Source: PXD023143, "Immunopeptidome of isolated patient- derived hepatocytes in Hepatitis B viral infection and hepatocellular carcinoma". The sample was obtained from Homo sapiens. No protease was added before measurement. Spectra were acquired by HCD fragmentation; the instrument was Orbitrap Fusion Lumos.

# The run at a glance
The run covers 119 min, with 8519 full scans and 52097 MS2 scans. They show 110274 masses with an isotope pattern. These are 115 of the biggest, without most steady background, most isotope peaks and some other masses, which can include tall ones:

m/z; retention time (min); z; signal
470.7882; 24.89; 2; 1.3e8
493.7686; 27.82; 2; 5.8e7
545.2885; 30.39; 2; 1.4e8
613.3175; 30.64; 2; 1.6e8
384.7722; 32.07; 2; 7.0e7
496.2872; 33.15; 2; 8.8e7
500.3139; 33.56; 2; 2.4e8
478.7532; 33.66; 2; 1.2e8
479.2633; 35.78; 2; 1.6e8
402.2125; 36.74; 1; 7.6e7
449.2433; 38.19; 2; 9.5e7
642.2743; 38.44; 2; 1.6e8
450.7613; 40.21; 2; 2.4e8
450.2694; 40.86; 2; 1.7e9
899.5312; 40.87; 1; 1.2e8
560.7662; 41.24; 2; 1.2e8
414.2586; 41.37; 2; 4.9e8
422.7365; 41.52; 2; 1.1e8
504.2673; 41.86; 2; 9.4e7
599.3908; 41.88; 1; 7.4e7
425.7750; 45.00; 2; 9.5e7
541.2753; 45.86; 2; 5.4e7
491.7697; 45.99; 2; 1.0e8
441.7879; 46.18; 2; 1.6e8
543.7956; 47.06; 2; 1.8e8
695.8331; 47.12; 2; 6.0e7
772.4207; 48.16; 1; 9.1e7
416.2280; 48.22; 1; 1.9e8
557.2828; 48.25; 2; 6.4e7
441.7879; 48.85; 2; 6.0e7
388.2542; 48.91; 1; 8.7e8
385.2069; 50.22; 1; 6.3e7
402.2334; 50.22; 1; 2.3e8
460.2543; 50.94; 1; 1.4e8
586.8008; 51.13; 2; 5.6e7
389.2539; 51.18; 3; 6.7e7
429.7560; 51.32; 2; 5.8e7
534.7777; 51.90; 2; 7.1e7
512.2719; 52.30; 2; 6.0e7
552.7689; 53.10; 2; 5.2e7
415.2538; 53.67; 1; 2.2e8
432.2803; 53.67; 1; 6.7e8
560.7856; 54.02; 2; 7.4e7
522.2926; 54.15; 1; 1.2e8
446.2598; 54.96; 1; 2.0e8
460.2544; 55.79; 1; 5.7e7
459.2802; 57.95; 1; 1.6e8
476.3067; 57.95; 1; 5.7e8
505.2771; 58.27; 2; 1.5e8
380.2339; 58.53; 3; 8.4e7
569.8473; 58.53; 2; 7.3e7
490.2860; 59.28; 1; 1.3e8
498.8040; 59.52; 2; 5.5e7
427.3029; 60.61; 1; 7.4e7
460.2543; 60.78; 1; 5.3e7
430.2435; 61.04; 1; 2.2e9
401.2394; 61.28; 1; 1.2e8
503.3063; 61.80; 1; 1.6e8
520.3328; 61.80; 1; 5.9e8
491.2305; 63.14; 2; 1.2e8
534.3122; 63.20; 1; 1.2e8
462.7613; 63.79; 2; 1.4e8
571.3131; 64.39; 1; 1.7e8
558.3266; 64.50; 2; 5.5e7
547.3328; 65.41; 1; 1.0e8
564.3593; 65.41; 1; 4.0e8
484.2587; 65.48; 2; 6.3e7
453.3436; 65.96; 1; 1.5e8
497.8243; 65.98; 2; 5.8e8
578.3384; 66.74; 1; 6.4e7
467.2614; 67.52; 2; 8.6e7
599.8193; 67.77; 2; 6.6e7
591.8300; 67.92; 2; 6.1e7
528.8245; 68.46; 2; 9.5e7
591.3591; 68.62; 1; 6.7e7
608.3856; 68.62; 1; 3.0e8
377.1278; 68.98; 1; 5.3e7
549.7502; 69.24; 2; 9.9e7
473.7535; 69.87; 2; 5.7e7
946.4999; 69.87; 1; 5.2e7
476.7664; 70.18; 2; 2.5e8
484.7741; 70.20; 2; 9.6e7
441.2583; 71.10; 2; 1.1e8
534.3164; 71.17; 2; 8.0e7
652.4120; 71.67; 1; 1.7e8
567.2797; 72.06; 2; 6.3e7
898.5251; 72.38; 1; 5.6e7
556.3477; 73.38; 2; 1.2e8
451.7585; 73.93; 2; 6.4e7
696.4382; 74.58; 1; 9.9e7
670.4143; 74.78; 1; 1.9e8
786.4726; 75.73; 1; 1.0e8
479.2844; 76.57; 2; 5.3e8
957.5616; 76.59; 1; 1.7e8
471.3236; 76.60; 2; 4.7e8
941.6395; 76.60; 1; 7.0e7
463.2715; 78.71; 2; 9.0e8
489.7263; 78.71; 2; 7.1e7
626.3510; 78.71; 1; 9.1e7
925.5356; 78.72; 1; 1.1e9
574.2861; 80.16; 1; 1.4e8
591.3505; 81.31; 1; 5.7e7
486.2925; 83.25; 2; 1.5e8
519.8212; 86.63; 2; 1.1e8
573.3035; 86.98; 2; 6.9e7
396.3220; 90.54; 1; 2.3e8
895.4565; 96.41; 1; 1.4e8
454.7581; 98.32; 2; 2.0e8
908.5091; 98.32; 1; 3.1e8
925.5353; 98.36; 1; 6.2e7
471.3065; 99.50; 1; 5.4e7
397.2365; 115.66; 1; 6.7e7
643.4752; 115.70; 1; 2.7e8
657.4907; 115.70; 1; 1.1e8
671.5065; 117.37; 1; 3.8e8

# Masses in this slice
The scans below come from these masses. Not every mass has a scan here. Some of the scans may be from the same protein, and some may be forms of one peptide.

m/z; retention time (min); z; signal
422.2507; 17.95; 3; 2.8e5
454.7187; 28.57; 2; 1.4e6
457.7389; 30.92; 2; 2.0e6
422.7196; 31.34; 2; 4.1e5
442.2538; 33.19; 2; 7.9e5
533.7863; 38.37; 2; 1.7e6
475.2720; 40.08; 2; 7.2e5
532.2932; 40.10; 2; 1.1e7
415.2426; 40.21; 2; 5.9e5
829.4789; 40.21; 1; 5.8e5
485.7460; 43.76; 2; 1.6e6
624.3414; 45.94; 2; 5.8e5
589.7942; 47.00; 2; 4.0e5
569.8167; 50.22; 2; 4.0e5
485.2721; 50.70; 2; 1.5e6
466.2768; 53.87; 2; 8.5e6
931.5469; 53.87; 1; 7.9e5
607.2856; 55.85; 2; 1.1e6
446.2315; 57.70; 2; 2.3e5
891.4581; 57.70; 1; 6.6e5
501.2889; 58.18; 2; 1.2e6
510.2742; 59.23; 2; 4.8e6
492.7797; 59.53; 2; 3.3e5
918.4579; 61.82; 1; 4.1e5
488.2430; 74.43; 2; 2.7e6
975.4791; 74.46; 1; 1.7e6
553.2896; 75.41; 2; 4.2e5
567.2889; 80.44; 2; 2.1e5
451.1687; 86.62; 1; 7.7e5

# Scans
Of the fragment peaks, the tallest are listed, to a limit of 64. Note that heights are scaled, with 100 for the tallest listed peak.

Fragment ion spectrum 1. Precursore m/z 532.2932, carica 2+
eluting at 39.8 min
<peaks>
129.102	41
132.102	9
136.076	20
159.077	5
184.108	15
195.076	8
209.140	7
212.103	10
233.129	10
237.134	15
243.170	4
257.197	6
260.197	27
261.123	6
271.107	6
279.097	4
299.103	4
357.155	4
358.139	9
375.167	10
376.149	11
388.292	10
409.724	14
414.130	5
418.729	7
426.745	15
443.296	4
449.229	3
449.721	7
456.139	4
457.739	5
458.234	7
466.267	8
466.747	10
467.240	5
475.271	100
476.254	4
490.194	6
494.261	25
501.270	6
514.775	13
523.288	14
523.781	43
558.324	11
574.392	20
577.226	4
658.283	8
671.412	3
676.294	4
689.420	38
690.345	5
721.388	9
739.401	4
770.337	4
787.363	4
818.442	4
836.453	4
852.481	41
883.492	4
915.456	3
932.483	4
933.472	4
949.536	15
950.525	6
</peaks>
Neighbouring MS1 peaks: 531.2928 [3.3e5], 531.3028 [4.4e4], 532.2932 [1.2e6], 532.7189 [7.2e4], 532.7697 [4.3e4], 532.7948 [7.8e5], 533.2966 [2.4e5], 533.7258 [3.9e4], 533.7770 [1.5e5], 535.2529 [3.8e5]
Annotation: 475.271 -> y8^2; 523.781 -> p-NH3^2; 852.481 -> y7; 689.420 -> y6; 260.197 -> y2; 574.392 -> y5; 136.076 -> immonium Y; 184.108 -> a2; 949.536 -> y8; 426.745 -> y7^2; 523.288 -> p-H2O^2; 376.149 -> PYD internal; 233.129 -> PY-CO internal; 375.167 -> b3; 212.103 -> b2; 388.292 -> y3; 466.747 -> b8^2; 132.102 -> y1; 358.139 -> b3-NH3; 658.283 -> b6-H2O; 466.267 -> y8-H2O^2; 195.076 -> b2-NH3; 458.234 -> b8-NH3^2; 490.194 -> b4; 261.123 -> PY internal; 257.197 -> KK internal; 457.739 -> b8-H2O^2; 690.345 -> PYDSVK internal; 357.155 -> b3-H2O; 443.296 -> SVKK internal; 932.483 -> b8; 279.097 -> YD internal; 787.363 -> b7-NH3; 243.170 -> y2-NH3; 577.226 -> b5; 676.294 -> b6; 671.412 -> y6-H2O; 915.456 -> b8-NH3
Proposed peptide: NPYDSVKKI (confidence 0.99)
From: Ubiquitin D (UBD, O15205)

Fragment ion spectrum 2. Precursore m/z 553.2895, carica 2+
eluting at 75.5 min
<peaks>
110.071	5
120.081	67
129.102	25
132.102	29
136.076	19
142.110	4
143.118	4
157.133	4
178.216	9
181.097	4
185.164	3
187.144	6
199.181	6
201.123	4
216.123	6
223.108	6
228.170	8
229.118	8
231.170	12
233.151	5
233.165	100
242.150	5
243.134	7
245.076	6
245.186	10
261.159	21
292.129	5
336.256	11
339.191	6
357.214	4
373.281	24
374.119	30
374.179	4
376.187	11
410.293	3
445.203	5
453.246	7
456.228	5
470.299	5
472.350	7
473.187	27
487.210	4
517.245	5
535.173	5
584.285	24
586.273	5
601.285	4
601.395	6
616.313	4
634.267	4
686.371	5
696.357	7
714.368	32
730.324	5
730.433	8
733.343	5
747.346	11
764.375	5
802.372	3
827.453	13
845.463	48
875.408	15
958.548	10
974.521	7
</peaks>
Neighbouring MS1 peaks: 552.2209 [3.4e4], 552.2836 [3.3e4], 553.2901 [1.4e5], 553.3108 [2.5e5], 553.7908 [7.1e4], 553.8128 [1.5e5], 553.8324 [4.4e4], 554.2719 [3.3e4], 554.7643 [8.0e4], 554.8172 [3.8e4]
Annotation: 132.102 -> y1; 584.285 -> b5; 136.076 -> immonium Y; 875.408 -> b7; 231.170 -> y2; 747.346 -> b6; 456.228 -> b4; 730.324 -> b6-NH3
Proposed peptide: MPNIQYQVI (confidence 0.99)
From: Transcription factor Sp1 (SP1, P08047)

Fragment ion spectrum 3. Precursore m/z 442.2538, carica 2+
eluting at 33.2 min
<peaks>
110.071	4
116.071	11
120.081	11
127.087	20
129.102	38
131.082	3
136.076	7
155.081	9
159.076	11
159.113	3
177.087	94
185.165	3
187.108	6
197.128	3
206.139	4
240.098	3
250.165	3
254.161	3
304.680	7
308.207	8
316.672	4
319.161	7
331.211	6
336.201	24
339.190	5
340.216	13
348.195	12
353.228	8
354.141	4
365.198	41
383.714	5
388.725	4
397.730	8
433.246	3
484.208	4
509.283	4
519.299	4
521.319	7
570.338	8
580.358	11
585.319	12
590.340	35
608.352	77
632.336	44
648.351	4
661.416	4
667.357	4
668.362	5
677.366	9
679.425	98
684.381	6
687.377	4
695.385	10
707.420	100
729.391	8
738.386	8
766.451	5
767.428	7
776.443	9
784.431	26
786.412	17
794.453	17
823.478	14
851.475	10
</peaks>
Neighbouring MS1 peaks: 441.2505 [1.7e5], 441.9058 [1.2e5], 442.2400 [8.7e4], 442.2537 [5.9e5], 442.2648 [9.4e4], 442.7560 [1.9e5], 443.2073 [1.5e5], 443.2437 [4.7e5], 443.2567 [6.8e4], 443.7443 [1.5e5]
Annotation: 707.420 -> b7; 679.425 -> a7; 177.087 -> y2; 608.352 -> b6; 590.340 -> b6-H2O; 784.431 -> y8; 336.201 -> b3-NH3; 794.453 -> b8; 580.358 -> a6; 159.076 -> y2-H2O; 776.443 -> b8-H2O; 353.228 -> b3; 397.730 -> b8^2; 304.680 -> b6^2; 521.319 -> b5; 187.108 -> SV internal; 383.714 -> y8-H2O^2; 687.377 -> y7; 388.725 -> b8-H2O^2; 509.283 -> PRPAS internal; 159.113 -> SV-CO internal; 433.246 -> p-H2O^2; 197.128 -> b2; 254.161 -> PR internal
Proposed peptide: VPRPASVSA (confidence 0.99)
From: Histone acetyltransferase KAT2A (KAT2A, Q92830)

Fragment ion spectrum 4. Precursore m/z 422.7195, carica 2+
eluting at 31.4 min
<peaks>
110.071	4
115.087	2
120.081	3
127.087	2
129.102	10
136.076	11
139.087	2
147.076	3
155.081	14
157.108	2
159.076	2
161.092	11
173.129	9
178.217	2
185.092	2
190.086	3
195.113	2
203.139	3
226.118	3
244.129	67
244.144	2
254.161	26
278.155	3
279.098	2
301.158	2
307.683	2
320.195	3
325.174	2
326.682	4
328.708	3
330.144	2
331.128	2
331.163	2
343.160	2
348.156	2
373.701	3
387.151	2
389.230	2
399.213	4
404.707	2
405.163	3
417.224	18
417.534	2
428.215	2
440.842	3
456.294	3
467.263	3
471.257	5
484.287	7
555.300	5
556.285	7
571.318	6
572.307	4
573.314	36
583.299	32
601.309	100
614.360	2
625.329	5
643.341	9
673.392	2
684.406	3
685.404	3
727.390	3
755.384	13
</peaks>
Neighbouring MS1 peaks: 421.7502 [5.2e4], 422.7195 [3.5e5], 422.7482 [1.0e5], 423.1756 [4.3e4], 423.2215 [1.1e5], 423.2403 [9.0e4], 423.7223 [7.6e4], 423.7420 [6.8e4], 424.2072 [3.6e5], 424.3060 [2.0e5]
Annotation: 601.309 -> b5; 244.129 -> y3; 573.314 -> a5; 583.299 -> b5-H2O; 254.161 -> b2; 417.224 -> b3; 155.081 -> PG internal; 755.384 -> b7; 136.076 -> immonium Y; 399.213 -> b3-H2O; 727.390 -> a7; 226.118 -> y3-H2O; 147.076 -> y2; 389.230 -> a3; 127.087 -> PG-CO internal; 301.158 -> b5^2; 331.163 -> y4; 428.215 -> y5; 185.092 -> PS internal; 348.156 -> YPS internal; 330.144 -> YPS-H2O internal
Proposed peptide: RPYPSPGA (confidence 0.99)
From: Polyglutamine-binding protein 1 (PQBP1, O60828)

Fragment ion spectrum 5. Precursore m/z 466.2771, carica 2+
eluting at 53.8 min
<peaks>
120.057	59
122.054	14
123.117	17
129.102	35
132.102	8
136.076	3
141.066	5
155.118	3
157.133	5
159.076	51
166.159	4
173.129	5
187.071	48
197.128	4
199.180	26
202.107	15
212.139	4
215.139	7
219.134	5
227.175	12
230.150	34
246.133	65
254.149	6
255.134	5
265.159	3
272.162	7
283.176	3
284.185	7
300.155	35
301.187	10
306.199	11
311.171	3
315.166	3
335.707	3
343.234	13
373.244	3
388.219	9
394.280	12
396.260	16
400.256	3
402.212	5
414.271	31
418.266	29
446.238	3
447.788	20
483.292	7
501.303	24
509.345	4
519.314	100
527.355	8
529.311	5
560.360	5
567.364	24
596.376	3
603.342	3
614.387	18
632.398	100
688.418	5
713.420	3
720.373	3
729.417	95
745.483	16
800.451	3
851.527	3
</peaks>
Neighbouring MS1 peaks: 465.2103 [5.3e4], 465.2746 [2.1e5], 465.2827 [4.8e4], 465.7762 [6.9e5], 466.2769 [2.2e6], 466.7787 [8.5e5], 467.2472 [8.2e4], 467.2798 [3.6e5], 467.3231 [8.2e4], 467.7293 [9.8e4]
Annotation: 519.314 -> y5; 632.398 -> y6; 159.076 -> a2; 187.071 -> b2; 300.155 -> b3; 230.150 -> TK internal; 414.271 -> ITKA internal; 418.266 -> y4; 199.180 -> II-CO internal; 501.303 -> y5-H2O; 614.387 -> y6-H2O; 745.483 -> y7; 343.234 -> ITK internal; 227.175 -> II internal; 301.187 -> TKA internal; 388.219 -> TKAS internal; 132.102 -> y1; 215.139 -> IT internal; 272.162 -> a3; 219.134 -> y2; 212.139 -> TK-H2O internal; 197.128 -> IT-H2O internal; 373.244 -> y7^2; 800.451 -> b8; 713.420 -> b7; 283.176 -> TKA-H2O internal; 400.256 -> y4-H2O
Proposed peptide: DAIITKASI (confidence 0.99)
From: Ubiquitin carboxyl-terminal hydrolase 22 (USP22, Q9UPT9)

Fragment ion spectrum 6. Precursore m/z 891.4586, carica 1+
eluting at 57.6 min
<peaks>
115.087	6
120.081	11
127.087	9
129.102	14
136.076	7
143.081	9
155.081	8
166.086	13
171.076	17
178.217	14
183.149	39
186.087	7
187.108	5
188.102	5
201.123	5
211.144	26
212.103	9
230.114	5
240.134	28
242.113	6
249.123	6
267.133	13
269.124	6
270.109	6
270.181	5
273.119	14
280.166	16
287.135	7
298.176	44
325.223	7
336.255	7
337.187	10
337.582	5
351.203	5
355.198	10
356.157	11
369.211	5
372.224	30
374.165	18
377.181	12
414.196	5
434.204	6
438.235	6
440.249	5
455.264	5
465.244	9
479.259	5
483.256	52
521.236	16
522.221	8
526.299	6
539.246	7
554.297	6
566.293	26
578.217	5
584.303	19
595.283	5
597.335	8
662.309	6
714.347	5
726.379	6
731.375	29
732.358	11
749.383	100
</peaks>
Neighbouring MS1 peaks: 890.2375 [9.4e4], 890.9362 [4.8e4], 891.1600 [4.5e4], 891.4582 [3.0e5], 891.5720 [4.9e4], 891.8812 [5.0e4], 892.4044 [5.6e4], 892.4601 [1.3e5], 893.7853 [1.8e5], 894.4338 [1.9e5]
Annotation: 749.383 -> y7; 483.256 -> PLSGQ internal; 298.176 -> PLS internal; 731.375 -> y7-H2O; 240.134 -> b3; 584.303 -> PLSGQT internal; 374.165 -> SGQT internal; 521.236 -> y5-H2O; 280.166 -> PLS-H2O internal; 273.119 -> SGQ internal; 267.133 -> y2; 166.086 -> y1; 377.181 -> y3-H2O; 120.081 -> immonium F; 732.358 -> y7-NH3; 355.198 -> PLSG internal; 143.081 -> b2; 522.221 -> y5-NH3; 287.135 -> GQT internal; 539.246 -> y5; 434.204 -> y4-H2O; 249.123 -> y2-H2O; 726.379 -> b8; 269.124 -> GQT-H2O internal; 115.087 -> a2; 479.259 -> b6-H2O; 369.211 -> APLS internal; 440.249 -> b5
Proposed peptide: AAPLSGQTF (confidence 0.99)
From: Transcription factor Sp1 (SP1, P08047)

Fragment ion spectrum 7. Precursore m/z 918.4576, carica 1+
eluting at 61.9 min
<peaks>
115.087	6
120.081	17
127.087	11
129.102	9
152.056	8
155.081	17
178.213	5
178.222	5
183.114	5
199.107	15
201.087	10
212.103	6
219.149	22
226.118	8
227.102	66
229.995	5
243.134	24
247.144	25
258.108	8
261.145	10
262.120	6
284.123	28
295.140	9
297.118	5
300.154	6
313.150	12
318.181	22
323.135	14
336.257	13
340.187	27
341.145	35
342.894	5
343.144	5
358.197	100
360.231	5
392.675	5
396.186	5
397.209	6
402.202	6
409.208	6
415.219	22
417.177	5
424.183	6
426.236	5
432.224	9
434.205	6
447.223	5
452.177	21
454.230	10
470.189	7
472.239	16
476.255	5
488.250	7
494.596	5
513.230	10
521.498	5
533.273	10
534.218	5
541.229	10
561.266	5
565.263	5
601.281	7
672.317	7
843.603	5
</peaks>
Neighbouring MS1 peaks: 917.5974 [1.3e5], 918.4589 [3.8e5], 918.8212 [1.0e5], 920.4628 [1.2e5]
Annotation: 358.197 -> y3; 341.145 -> EGGP internal; 284.123 -> GPE internal; 340.187 -> y3-H2O; 247.144 -> b2; 243.134 -> y2-H2O; 219.149 -> a2; 318.181 -> b3; 415.219 -> y4; 120.081 -> immonium F; 472.239 -> y5; 454.230 -> y5-H2O; 261.145 -> y2; 533.273 -> a6; 258.108 -> AEG internal; 672.317 -> y7; 601.281 -> y6; 397.209 -> y4-H2O; 300.154 -> VAE internal; 212.103 -> GGP internal; 447.223 -> b4; 561.266 -> b6
Proposed peptide: FVAEGGPEL (confidence 0.99)
From: SURP and G-patch domain-containing protein 1 (SUGP1, Q8IWZ8)

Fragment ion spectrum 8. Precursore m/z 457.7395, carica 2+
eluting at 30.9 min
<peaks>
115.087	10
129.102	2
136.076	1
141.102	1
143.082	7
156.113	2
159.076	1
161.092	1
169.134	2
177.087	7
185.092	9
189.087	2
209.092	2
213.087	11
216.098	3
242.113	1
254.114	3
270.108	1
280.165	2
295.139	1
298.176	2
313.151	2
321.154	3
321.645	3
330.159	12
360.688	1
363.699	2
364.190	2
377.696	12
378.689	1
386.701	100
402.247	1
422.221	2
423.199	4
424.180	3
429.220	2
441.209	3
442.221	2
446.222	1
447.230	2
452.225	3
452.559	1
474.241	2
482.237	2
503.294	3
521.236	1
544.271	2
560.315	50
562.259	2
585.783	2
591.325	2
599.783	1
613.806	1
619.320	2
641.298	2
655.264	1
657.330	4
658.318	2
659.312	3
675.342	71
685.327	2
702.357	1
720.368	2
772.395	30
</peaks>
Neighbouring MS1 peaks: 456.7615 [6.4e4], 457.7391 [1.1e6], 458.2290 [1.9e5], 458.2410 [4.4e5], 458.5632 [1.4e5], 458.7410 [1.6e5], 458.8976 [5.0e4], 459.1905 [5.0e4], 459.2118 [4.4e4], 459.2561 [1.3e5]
Annotation: 386.701 -> y7^2; 675.342 -> y6; 560.315 -> y5; 772.395 -> y7; 377.696 -> y7-H2O^2; 213.087 -> PD internal; 115.087 -> a2; 185.092 -> PD-CO internal; 143.082 -> b2; 657.330 -> y6-H2O; 503.294 -> y4; 429.220 -> GTRN internal; 422.221 -> y8^2; 641.298 -> PDGTRN internal; 658.318 -> y6-NH3; 159.076 -> GT internal; 402.247 -> y3; 270.108 -> PDG internal
Proposed peptide: AAPDGTRNL (confidence 0.99)
From: Exportin-4 (XPO4, Q9C0E2)

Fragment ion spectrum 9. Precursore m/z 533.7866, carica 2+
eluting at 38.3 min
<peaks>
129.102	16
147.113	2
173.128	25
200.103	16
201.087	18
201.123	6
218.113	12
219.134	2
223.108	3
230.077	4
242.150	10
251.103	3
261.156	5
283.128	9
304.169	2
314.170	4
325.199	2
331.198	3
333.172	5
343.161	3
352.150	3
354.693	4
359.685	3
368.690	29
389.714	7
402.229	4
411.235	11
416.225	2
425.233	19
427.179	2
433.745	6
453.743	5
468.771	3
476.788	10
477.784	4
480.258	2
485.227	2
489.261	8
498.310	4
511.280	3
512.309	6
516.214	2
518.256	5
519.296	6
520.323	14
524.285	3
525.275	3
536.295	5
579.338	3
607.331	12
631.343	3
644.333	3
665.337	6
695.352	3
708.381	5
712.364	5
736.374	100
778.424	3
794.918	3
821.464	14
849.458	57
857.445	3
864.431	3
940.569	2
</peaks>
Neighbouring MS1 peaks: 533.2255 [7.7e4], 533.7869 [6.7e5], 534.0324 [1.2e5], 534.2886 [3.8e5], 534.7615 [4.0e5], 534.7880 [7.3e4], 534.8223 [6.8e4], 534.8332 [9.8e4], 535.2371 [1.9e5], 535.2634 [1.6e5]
Annotation: 736.374 -> b8; 849.458 -> b9; 368.690 -> b8^2; 425.233 -> b9^2; 201.087 -> y2-NH3; 200.103 -> y2-H2O; 821.464 -> a9; 218.113 -> y2; 607.331 -> b7; 242.150 -> LQ internal; 489.261 -> b10^2; 708.381 -> a8; 536.295 -> b6; 314.170 -> y3-NH3; 579.338 -> a7; 525.275 -> p-NH3^2; 359.685 -> b8-H2O^2; 331.198 -> y3; 325.199 -> b3; 480.258 -> b10-H2O^2; 416.225 -> b9-H2O^2; 304.169 -> b7^2
Proposed peptide: APRGPGAELQA (confidence 0.99)
From: Signal-induced proliferation-associated protein 1 (SIPA1, Q96FS4)

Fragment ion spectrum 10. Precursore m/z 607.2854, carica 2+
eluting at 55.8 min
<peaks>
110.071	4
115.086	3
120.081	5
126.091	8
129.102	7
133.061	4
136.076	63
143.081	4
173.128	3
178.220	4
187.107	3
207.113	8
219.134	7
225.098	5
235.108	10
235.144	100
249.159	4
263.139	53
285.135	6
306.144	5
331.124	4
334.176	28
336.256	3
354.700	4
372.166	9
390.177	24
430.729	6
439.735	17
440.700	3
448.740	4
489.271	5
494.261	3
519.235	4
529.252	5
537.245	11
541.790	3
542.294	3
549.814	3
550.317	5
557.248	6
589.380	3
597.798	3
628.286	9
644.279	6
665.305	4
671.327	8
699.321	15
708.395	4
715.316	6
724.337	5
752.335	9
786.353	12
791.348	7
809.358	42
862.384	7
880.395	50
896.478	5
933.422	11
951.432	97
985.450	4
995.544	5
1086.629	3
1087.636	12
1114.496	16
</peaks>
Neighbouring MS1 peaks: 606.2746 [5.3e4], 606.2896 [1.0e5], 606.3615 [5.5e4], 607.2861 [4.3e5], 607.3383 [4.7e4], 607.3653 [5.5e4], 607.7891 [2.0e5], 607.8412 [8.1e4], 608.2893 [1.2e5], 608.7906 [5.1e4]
Annotation: 235.144 -> a2; 951.432 -> y9; 136.076 -> immonium Y; 263.139 -> b2; 880.395 -> y8; 809.358 -> y7; 334.176 -> b3; 390.177 -> y3; 1114.496 -> y10; 933.422 -> y9-H2O; 537.245 -> y4; 235.108 -> y2-H2O; 372.166 -> y3-H2O; 752.335 -> y6; 862.384 -> y8-H2O; 791.348 -> y7-H2O; 285.135 -> FH internal; 120.081 -> immonium F; 306.144 -> YAA internal; 225.098 -> HS internal; 665.305 -> y5; 519.235 -> y4-H2O; 110.071 -> immonium H; 143.081 -> AA internal; 440.700 -> y8^2; 115.086 -> AA-CO internal
Proposed peptide: VYAAGSQFHSF (confidence 0.99)
From: Alanine aminotransferase 1 (GPT, P24298)

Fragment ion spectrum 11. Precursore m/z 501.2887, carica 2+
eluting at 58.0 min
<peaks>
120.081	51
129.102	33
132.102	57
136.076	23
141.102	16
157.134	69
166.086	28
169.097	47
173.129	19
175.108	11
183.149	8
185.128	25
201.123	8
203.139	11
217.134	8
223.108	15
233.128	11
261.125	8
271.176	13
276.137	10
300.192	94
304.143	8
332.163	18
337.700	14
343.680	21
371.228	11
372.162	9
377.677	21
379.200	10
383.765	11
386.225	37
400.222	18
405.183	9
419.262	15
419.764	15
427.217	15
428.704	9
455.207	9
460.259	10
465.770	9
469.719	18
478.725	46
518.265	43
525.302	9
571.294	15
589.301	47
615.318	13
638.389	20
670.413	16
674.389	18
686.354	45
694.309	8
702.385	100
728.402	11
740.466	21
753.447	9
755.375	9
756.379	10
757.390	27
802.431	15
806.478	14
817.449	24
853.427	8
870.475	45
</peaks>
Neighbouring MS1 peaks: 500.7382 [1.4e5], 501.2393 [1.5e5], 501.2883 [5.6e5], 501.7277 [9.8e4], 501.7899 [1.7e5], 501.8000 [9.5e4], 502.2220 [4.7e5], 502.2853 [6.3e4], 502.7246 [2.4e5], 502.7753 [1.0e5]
Annotation: 702.385 -> b6; 300.192 -> y3; 157.134 -> a2; 132.102 -> y1; 589.301 -> b5; 870.475 -> b8; 518.265 -> LM(+15.99)KE internal; 185.128 -> b2; 817.449 -> y7; 638.389 -> b6-CH4SO; 400.222 -> b7^2; 332.163 -> b3; 674.389 -> a6; 670.413 -> y6; 571.294 -> b5-H2O; 806.478 -> b8-CH4SO; 371.228 -> KEI internal; 203.139 -> y2; 460.259 -> b4; 405.183 -> M(+15.99)KE internal; 753.447 -> y7-CH4SO; 465.770 -> y8^2; 525.302 -> b5-CH4SO
Proposed peptide: ALM(+15.99)KEIPAL (confidence 0.99)
From: Chloride channel CLIC-like protein 1 (CLCC1, Q96S66)

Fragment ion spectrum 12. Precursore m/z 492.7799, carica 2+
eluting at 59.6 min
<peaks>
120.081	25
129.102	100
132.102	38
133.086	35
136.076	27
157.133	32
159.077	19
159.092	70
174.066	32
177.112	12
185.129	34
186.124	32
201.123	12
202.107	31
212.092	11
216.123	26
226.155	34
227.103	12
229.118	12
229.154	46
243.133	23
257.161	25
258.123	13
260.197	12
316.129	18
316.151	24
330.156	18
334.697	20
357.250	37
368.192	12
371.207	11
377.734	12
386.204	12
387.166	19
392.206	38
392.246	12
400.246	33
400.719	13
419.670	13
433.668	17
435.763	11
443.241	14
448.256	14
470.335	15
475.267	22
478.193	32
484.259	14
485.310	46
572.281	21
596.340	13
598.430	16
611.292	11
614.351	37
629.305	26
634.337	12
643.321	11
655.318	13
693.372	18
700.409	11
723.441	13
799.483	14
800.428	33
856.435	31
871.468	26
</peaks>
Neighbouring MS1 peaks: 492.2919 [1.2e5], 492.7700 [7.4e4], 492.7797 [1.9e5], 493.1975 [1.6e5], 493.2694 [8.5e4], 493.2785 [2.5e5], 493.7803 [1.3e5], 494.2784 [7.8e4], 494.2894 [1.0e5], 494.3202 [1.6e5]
Annotation: 159.092 -> immonium W; 485.310 -> y5; 229.154 -> y2; 392.206 -> y7-NH3^2; 132.102 -> y1; 614.351 -> y6; 357.250 -> y3; 185.129 -> b2; 800.428 -> y7; 157.133 -> a2; 871.468 -> y8; 257.161 -> AGK internal; 387.166 -> AWE internal; 400.719 -> y7^2; 596.340 -> y6-H2O; 386.204 -> EAGK internal; 371.207 -> b3
Proposed peptide: IAWEAGKPL (confidence 0.99)
From: All-trans-retinol dehydrogenase [NAD(+)] ADH4 (ADH4, P08319)

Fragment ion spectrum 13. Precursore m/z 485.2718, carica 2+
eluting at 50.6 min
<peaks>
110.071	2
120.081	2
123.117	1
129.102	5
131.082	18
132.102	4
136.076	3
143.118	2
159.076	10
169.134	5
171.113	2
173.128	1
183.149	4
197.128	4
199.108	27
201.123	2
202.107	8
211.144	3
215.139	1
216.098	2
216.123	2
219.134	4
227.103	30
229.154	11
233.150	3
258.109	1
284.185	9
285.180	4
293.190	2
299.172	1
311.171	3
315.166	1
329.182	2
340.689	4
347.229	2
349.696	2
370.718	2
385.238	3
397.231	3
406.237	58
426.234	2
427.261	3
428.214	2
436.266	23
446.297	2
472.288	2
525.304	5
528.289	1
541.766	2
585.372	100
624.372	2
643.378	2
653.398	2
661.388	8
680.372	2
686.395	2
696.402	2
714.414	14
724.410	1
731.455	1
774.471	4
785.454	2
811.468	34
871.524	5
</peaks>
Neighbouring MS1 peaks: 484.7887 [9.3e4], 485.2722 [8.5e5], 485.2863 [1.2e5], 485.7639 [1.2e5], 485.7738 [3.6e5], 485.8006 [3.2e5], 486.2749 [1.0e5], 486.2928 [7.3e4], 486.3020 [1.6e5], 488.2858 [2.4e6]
Annotation: 585.372 -> y5; 406.237 -> y7^2; 811.468 -> y7; 227.103 -> PE internal; 199.108 -> PE-CO internal; 131.082 -> a2; 714.414 -> y6; 159.076 -> b2; 284.185 -> y5-H2O^2; 132.102 -> y1; 397.231 -> y7-H2O^2; 233.150 -> y2; 680.372 -> PEPRVT internal; 293.190 -> y5^2; 696.402 -> y6-H2O; 201.123 -> VT internal; 173.128 -> VT-CO internal; 215.139 -> y2-H2O
Proposed peptide: SAPEPRVTL (confidence 0.98)
From: Coiled-coil and C2 domain-containing protein 1A (CC2D1A, Q6P1N0)
Further peaks fit a co-eluting peptide: VPLSQVKSI, 2+, precursor 485.80. Ions: 197.128 -> b2; 219.134 -> y2; 347.229 -> y3; 446.297 -> y4; 525.304 -> b5; 624.372 -> b6; 661.388 -> y6; 774.471 -> y7; 871.524 -> y8

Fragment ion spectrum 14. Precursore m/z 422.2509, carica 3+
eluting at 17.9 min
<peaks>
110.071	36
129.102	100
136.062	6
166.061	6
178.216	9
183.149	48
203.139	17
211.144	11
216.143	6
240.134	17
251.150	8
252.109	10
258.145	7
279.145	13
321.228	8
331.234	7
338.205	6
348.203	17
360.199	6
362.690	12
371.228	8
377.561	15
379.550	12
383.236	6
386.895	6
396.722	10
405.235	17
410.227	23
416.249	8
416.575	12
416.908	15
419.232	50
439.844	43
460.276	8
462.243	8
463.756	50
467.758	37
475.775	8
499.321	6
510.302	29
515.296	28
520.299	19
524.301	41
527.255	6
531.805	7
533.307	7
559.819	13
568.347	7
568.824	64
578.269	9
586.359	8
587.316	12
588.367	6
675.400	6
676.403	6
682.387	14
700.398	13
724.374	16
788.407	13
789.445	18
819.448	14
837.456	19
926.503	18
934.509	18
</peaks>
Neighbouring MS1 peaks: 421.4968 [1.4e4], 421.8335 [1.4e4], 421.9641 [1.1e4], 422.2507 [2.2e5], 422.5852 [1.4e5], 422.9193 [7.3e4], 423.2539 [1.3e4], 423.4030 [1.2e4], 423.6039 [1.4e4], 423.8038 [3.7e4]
Annotation: 568.824 -> y10^2; 463.756 -> y8^2; 467.758 -> b8^2; 110.071 -> immonium H; 520.299 -> y9^2; 789.445 -> y7; 934.509 -> b8; 926.503 -> y8; 203.139 -> y2; 348.203 -> PIH internal; 416.908 -> p-NH3^3 iso1; 559.819 -> y10-H2O^2; 379.550 -> y10^3; 416.575 -> p-NH3^3; 460.276 -> y4; 321.228 -> b3-H2O; 462.243 -> PIHN internal; 371.228 -> EKI internal; 416.249 -> p-H2O^3; 531.805 -> b9^2; 331.234 -> y3; 588.367 -> y5; 338.205 -> y6^2; 675.400 -> y6; 499.321 -> KEKI internal
Proposed peptide: KPIHNSKEKIA (confidence 0.99)
From: Serum response factor-binding protein 1 (SRFBP1, Q8NEF9)

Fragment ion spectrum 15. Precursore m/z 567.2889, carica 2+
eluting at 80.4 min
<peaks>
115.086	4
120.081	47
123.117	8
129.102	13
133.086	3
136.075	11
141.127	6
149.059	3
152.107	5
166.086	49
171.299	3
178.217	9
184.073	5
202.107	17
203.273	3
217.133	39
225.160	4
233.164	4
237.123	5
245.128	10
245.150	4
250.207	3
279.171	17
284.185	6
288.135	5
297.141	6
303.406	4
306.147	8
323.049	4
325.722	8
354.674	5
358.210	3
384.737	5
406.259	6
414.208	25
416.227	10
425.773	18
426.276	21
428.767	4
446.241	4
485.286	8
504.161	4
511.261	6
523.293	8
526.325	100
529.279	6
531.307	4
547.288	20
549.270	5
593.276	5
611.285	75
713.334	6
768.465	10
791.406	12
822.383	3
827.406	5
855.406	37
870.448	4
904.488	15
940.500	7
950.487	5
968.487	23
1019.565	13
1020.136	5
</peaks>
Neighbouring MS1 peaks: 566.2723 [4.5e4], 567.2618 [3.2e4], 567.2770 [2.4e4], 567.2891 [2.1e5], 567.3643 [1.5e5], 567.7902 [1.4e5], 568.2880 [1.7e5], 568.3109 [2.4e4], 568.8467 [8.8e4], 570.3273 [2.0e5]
Annotation: 611.285 -> b5; 166.086 -> y1; 120.081 -> immonium F; 855.406 -> b7; 968.487 -> b8; 547.288 -> b5-CH4SO; 279.171 -> y2; 904.488 -> b8-CH4SO; 791.406 -> b7-CH4SO; 523.293 -> y4; 306.147 -> b5^2; 940.500 -> a8; 297.141 -> b5-H2O^2; 827.406 -> a7; 593.276 -> b5-H2O; 950.487 -> b8-H2O; 354.674 -> b6^2; 446.241 -> b4-H2O; 358.210 -> PFL internal
Proposed peptide: KFSTM(+15.99)PFLF (confidence 0.95)
From: Collagen alpha-1(IV) chain (COL4A1, P02462)

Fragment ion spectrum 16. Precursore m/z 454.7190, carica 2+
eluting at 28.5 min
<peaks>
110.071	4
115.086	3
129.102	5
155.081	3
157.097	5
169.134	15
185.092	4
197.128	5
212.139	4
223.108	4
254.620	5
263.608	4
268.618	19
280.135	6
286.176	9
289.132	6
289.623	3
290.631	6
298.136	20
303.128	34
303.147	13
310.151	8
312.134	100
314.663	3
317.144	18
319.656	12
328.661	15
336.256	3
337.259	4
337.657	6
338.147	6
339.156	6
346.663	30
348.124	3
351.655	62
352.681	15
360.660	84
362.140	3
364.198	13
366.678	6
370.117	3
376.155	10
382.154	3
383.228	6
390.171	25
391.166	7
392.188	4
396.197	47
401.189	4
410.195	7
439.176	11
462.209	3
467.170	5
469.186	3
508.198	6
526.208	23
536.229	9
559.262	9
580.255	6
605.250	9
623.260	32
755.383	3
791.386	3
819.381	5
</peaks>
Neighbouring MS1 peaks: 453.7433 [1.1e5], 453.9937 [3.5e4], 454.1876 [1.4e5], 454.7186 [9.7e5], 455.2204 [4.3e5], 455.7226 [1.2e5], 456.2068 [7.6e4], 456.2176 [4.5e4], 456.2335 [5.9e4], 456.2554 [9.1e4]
Annotation: 312.134 -> b6^2; 360.660 -> b7^2; 351.655 -> b7-H2O^2; 303.128 -> b6-H2O^2; 623.260 -> b6; 526.208 -> b5; 169.134 -> PV-CO internal; 439.176 -> PM(+15.99)HG internal; 605.250 -> b6-H2O; 559.262 -> b6-CH4SO; 286.176 -> y3; 536.229 -> PM(+15.99)HGP internal; 410.195 -> b8^2; 508.198 -> b5-H2O; 383.228 -> y4; 819.381 -> b8; 197.128 -> PV internal; 157.097 -> a2; 401.189 -> b8-H2O^2; 263.608 -> b5^2; 110.071 -> immonium H; 185.092 -> b2; 155.081 -> GP internal; 469.186 -> b4; 462.209 -> b5-CH4SO; 791.386 -> a8; 755.383 -> b8-CH4SO; 382.154 -> PM(+15.99)H internal
Proposed peptide: SPM(+15.99)HGPPVA (confidence 0.99)
From: Actin-binding protein WASF3 (WASF3, Q9UPY6)

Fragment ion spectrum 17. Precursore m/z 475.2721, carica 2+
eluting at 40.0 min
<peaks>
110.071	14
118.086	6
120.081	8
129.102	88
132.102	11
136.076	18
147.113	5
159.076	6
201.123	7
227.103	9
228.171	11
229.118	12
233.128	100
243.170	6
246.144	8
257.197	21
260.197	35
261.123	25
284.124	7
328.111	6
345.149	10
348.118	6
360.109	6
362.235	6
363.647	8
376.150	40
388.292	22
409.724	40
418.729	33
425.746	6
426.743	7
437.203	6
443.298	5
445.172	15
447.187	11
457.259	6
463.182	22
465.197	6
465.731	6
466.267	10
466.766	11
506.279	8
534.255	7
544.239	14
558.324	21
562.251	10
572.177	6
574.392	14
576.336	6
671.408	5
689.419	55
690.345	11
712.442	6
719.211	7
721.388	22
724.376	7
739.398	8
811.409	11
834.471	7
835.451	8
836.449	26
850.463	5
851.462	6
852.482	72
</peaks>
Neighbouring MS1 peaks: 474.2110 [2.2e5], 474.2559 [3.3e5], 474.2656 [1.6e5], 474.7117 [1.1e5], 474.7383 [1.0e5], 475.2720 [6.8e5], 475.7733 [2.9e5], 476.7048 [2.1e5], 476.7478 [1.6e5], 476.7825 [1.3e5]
Compared with scan 1, the neutral mass is about 114.04 Da lighter. The peaks in common include that scan's y1, y2, y3, y5, y6, y7 and y7^2. Shifted by that mass, divided by the ion's charge: that scan's b3 to 261.123 (b2 here), b4 to 376.150 (b3 here), b5 to 463.182 (b4 here), b6 to 562.251 (b5 here), b8^2 to 409.724 (b7^2 here).
Annotation: 233.128 -> a2; 852.482 -> y7; 689.419 -> y6; 409.724 -> b7^2; 376.150 -> b3; 260.197 -> y2; 261.123 -> b2; 388.292 -> y3; 463.182 -> b4; 257.197 -> KK internal; 136.076 -> immonium Y; 445.172 -> b4-H2O; 574.392 -> y5; 544.239 -> b5-H2O; 690.345 -> b6; 228.171 -> VK internal; 132.102 -> y1; 466.766 -> p-H2O^2 iso1; 466.267 -> p-H2O^2; 562.251 -> b5; 835.451 -> y7-NH3; 534.255 -> a5; 834.471 -> y7-H2O; 426.743 -> y7^2; 243.170 -> y2-NH3; 465.197 -> YDSV internal; 671.408 -> y6-H2O; 443.298 -> SVKK internal
Proposed peptide: PYDSVKKI (confidence 0.99)
From: Ubiquitin D (UBD, O15205)

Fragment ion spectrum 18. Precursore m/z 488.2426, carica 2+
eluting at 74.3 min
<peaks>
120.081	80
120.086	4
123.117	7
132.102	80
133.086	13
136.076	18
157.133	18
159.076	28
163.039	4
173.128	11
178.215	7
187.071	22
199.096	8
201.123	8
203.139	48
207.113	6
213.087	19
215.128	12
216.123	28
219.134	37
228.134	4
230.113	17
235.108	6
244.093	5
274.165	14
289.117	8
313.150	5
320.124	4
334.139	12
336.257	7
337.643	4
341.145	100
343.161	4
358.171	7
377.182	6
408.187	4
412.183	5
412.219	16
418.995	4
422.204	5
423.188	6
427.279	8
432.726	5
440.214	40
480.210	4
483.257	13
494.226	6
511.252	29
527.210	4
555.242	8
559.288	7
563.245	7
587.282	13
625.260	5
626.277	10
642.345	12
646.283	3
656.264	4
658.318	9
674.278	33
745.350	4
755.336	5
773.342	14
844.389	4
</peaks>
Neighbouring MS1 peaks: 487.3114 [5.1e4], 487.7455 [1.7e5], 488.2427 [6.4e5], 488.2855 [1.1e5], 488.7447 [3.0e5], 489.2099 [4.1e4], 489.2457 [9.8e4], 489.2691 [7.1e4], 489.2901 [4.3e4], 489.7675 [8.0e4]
Annotation: 341.145 -> PDQ internal; 120.081 -> immonium F; 132.102 -> y1; 203.139 -> y2; 440.214 -> PDQV internal; 674.278 -> b6; 511.252 -> PDQVA internal; 159.076 -> a2; 187.071 -> b2; 773.342 -> b7; 334.139 -> b3; 642.345 -> y6; 755.336 -> b7-H2O; 745.350 -> a7; 844.389 -> b8; 343.161 -> DQV internal; 656.264 -> b6-H2O; 646.283 -> a6
Proposed peptide: DAFPDQVAI (confidence 0.99)
From: Glycogen phosphorylase, liver form (PYGL, P06737)

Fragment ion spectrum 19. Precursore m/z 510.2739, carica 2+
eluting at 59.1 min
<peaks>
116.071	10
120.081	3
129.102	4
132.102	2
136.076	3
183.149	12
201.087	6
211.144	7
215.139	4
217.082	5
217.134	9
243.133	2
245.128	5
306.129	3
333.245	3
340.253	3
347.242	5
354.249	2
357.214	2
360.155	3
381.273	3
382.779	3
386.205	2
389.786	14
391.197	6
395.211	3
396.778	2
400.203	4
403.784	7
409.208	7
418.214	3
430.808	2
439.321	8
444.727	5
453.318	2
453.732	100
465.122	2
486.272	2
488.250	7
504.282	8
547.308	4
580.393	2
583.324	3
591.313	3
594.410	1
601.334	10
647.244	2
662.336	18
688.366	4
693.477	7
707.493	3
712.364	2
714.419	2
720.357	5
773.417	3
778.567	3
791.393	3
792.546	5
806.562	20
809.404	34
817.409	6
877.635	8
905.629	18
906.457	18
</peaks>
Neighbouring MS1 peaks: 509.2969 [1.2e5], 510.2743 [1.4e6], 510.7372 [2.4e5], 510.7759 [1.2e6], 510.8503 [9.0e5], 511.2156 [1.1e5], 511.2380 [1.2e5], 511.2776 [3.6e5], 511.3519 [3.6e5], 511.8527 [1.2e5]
Annotation: 453.732 -> y8^2; 809.404 -> y7; 906.457 -> y8; 662.336 -> y6; 183.149 -> a2; 601.334 -> b5; 217.134 -> PF-CO internal; 504.282 -> FDKI internal; 211.144 -> b2; 488.250 -> PFDK internal; 391.197 -> FDK internal; 201.087 -> y2-H2O; 444.727 -> y8-H2O^2; 245.128 -> PF internal; 217.082 -> SE internal; 547.308 -> y5; 688.366 -> PFDKIS internal; 583.324 -> b5-H2O; 120.081 -> immonium F; 360.155 -> PFD internal; 791.393 -> y7-H2O; 306.129 -> y3; 357.214 -> DKI internal; 714.419 -> b6
Proposed peptide: LPFDKISEA (confidence 0.99)
From: All-trans-retinol dehydrogenase [NAD(+)] ADH4 (ADH4, P08319)

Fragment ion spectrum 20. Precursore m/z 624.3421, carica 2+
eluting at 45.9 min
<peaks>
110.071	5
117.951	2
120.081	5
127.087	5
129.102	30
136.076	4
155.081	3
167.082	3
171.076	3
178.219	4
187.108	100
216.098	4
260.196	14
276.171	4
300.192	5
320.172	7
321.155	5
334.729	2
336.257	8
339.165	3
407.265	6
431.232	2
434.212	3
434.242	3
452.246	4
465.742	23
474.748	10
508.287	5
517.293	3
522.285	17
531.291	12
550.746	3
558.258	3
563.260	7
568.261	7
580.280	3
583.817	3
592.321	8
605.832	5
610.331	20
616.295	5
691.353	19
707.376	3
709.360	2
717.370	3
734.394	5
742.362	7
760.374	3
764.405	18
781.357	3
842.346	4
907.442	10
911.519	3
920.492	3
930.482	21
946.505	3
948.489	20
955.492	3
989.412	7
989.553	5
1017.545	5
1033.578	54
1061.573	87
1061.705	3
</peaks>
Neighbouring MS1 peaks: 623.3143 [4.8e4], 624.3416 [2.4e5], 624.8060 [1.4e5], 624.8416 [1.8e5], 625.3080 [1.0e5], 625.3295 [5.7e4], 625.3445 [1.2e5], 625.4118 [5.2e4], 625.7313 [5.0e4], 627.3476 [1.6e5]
Annotation: 187.108 -> y2; 1061.573 -> b11; 1033.578 -> a11; 465.742 -> b10-H2O^2; 930.482 -> b10-H2O; 610.331 -> b6; 948.489 -> b10; 764.405 -> b8; 522.285 -> b11-H2O^2; 531.291 -> b11^2; 474.748 -> b10^2; 592.321 -> b6-H2O; 300.192 -> y3; 127.087 -> PG-CO internal; 339.165 -> SPGP internal; 707.376 -> b7; 920.492 -> a10; 155.081 -> PG internal; 431.232 -> b9^2
Proposed peptide: TPRPASPGPSLPA (confidence 0.95)
From: MICAL-like protein 2 (MICALL2, Q8IY33)

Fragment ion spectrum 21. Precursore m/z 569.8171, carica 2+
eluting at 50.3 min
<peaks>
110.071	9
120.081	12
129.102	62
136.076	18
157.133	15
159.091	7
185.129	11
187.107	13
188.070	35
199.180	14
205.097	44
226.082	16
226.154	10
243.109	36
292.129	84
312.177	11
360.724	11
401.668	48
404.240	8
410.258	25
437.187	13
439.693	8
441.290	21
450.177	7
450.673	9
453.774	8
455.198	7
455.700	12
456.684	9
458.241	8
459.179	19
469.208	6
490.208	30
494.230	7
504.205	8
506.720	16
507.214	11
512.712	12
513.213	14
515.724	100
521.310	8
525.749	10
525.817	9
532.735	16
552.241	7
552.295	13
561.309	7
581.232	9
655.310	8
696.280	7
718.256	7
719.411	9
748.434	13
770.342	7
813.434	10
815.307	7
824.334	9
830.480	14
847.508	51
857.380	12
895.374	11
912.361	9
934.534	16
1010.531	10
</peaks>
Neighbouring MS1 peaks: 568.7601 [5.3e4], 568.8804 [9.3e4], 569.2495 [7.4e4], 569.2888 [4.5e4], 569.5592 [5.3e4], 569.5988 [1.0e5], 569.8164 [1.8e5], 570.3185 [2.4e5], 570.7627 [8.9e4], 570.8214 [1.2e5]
Annotation: 292.129 -> y2; 847.508 -> b7; 205.097 -> y1; 136.076 -> immonium Y; 934.534 -> b8; 830.480 -> b7-NH3; 748.434 -> b6; 1010.531 -> y8; 521.310 -> b4; 159.091 -> immonium W; 561.309 -> p-NH3^2
Proposed peptide: KYTKNIVSW (confidence 0.99)
From: Rho GTPase-activating protein 29 (ARHGAP29, Q52LW3)

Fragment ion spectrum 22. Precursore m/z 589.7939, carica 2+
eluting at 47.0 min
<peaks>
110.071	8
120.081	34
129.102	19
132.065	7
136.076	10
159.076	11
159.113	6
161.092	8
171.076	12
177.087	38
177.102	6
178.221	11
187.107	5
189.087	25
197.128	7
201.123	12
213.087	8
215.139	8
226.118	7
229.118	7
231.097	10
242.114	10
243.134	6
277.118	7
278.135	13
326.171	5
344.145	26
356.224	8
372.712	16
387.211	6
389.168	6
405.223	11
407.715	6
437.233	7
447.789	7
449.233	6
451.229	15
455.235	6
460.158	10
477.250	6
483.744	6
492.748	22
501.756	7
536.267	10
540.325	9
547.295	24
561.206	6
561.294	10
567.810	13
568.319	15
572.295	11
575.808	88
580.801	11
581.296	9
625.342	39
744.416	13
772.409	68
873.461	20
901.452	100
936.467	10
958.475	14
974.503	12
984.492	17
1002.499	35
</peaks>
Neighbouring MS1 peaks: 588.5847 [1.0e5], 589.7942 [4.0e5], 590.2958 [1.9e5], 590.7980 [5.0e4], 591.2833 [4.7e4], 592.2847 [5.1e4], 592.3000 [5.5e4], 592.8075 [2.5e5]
Annotation: 901.452 -> b8; 772.409 -> b7; 625.342 -> b6; 177.087 -> y2; 1002.499 -> b9; 120.081 -> immonium F; 189.087 -> TS internal; 492.748 -> b9-H2O^2; 873.461 -> a8; 984.492 -> b9-H2O; 451.229 -> b8^2; 568.319 -> b5; 278.135 -> y3; 744.416 -> a7; 171.076 -> TS-H2O internal; 974.503 -> a9; 159.076 -> y2-H2O; 536.267 -> b10-H2O^2; 231.097 -> ET internal; 540.325 -> a5; 161.092 -> TS-CO internal; 213.087 -> ET-H2O internal; 501.756 -> b9^2; 277.118 -> FE internal; 389.168 -> y4-H2O; 455.235 -> b4
Proposed peptide: SPRNLGFETSA (confidence 0.99)
From: Phosphatidylinositol 4-kinase beta (PI4KB, Q9UBF8)

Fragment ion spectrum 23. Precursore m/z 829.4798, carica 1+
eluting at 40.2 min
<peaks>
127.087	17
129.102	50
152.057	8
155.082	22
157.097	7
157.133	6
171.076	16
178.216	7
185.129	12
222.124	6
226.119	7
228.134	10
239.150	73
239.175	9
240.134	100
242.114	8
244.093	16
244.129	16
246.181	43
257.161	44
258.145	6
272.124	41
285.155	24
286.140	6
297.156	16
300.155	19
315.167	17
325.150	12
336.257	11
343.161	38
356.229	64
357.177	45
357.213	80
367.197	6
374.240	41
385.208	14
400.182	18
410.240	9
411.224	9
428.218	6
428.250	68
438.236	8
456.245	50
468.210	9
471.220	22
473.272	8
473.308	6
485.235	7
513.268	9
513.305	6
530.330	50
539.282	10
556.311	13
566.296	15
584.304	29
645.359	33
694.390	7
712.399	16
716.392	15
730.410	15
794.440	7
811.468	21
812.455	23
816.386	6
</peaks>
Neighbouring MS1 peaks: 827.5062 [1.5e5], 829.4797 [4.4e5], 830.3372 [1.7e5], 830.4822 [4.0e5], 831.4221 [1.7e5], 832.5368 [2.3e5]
Annotation: 428.250 -> a5; 356.229 -> y3-H2O; 456.245 -> b5; 530.330 -> y5; 357.177 -> b4; 246.181 -> y2; 374.240 -> y3; 272.124 -> DGV internal; 343.161 -> ADGV internal; 645.359 -> y6; 584.304 -> b6; 285.155 -> GVQ internal; 812.455 -> p-NH3; 811.468 -> p-H2O; 300.155 -> b3; 400.182 -> DGVQ internal; 712.399 -> b7; 244.093 -> ADG internal; 716.392 -> y7; 566.296 -> b6-H2O; 556.311 -> a6; 185.129 -> b2; 438.236 -> b5-H2O; 694.390 -> b7-H2O; 157.133 -> a2; 473.308 -> y4; 513.305 -> y5-NH3
Proposed peptide: LADGVQKV (confidence 0.99)
From: Apolipoprotein L1 (APOL1, O14791)

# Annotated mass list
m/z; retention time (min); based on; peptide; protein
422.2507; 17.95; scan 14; KPIHNSKEKIA; SRFBP1
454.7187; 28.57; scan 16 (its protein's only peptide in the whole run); SPM(+15.99)HGPPVA; WASF3 (rests on one peptide)
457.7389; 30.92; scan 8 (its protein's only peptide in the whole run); AAPDGTRNL; XPO4 (rests on one peptide)
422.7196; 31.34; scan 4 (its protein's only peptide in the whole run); RPYPSPGA; PQBP1 (rests on one peptide)
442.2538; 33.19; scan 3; VPRPASVSA; KAT2A
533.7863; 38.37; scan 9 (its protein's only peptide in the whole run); APRGPGAELQA; SIPA1 (rests on one peptide)
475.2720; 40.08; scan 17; PYDSVKKI; UBD
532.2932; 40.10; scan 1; NPYDSVKKI; UBD
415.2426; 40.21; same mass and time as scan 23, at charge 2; LADGVQKV; APOL1
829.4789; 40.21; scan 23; LADGVQKV; APOL1
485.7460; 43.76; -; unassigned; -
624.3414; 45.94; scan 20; TPRPASPGPSLPA; MICALL2
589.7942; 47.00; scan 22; SPRNLGFETSA; PI4KB
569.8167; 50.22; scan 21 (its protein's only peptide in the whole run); KYTKNIVSW; ARHGAP29 (rests on one peptide)
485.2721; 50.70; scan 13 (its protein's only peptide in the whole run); SAPEPRVTL; CC2D1A (rests on one peptide)
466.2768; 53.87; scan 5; DAIITKASI; USP22
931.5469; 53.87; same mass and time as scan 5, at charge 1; DAIITKASI; USP22
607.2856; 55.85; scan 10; VYAAGSQFHSF; GPT
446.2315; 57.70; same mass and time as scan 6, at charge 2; AAPLSGQTF; SP1
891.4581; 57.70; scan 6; AAPLSGQTF; SP1
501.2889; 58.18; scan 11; ALM(+15.99)KEIPAL; CLCC1
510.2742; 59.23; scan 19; LPFDKISEA; ADH4
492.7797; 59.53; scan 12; IAWEAGKPL; ADH4
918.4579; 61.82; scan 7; FVAEGGPEL; SUGP1
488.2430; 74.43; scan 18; DAFPDQVAI; PYGL
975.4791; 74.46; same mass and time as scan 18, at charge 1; DAFPDQVAI; PYGL
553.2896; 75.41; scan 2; MPNIQYQVI; SP1
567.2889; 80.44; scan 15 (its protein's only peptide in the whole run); KFSTM(+15.99)PFLF; COL4A1 (rests on one peptide)
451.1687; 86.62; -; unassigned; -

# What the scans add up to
- Scans 1 and 17: 2 peptides of Ubiquitin D (UBD, O15205). These scans cover residues 25-33 of its 165 residues.
- Scans 2 and 6: 2 peptides of Transcription factor Sp1 (SP1, P08047). These scans cover residues 168-176 and 417-425 of its 785 residues.
- Scans 12 and 19: 2 peptides of All-trans-retinol dehydrogenase [NAD(+)] ADH4 (ADH4, P08319). These scans cover residues 14-22 and 356-364 of its 380 residues.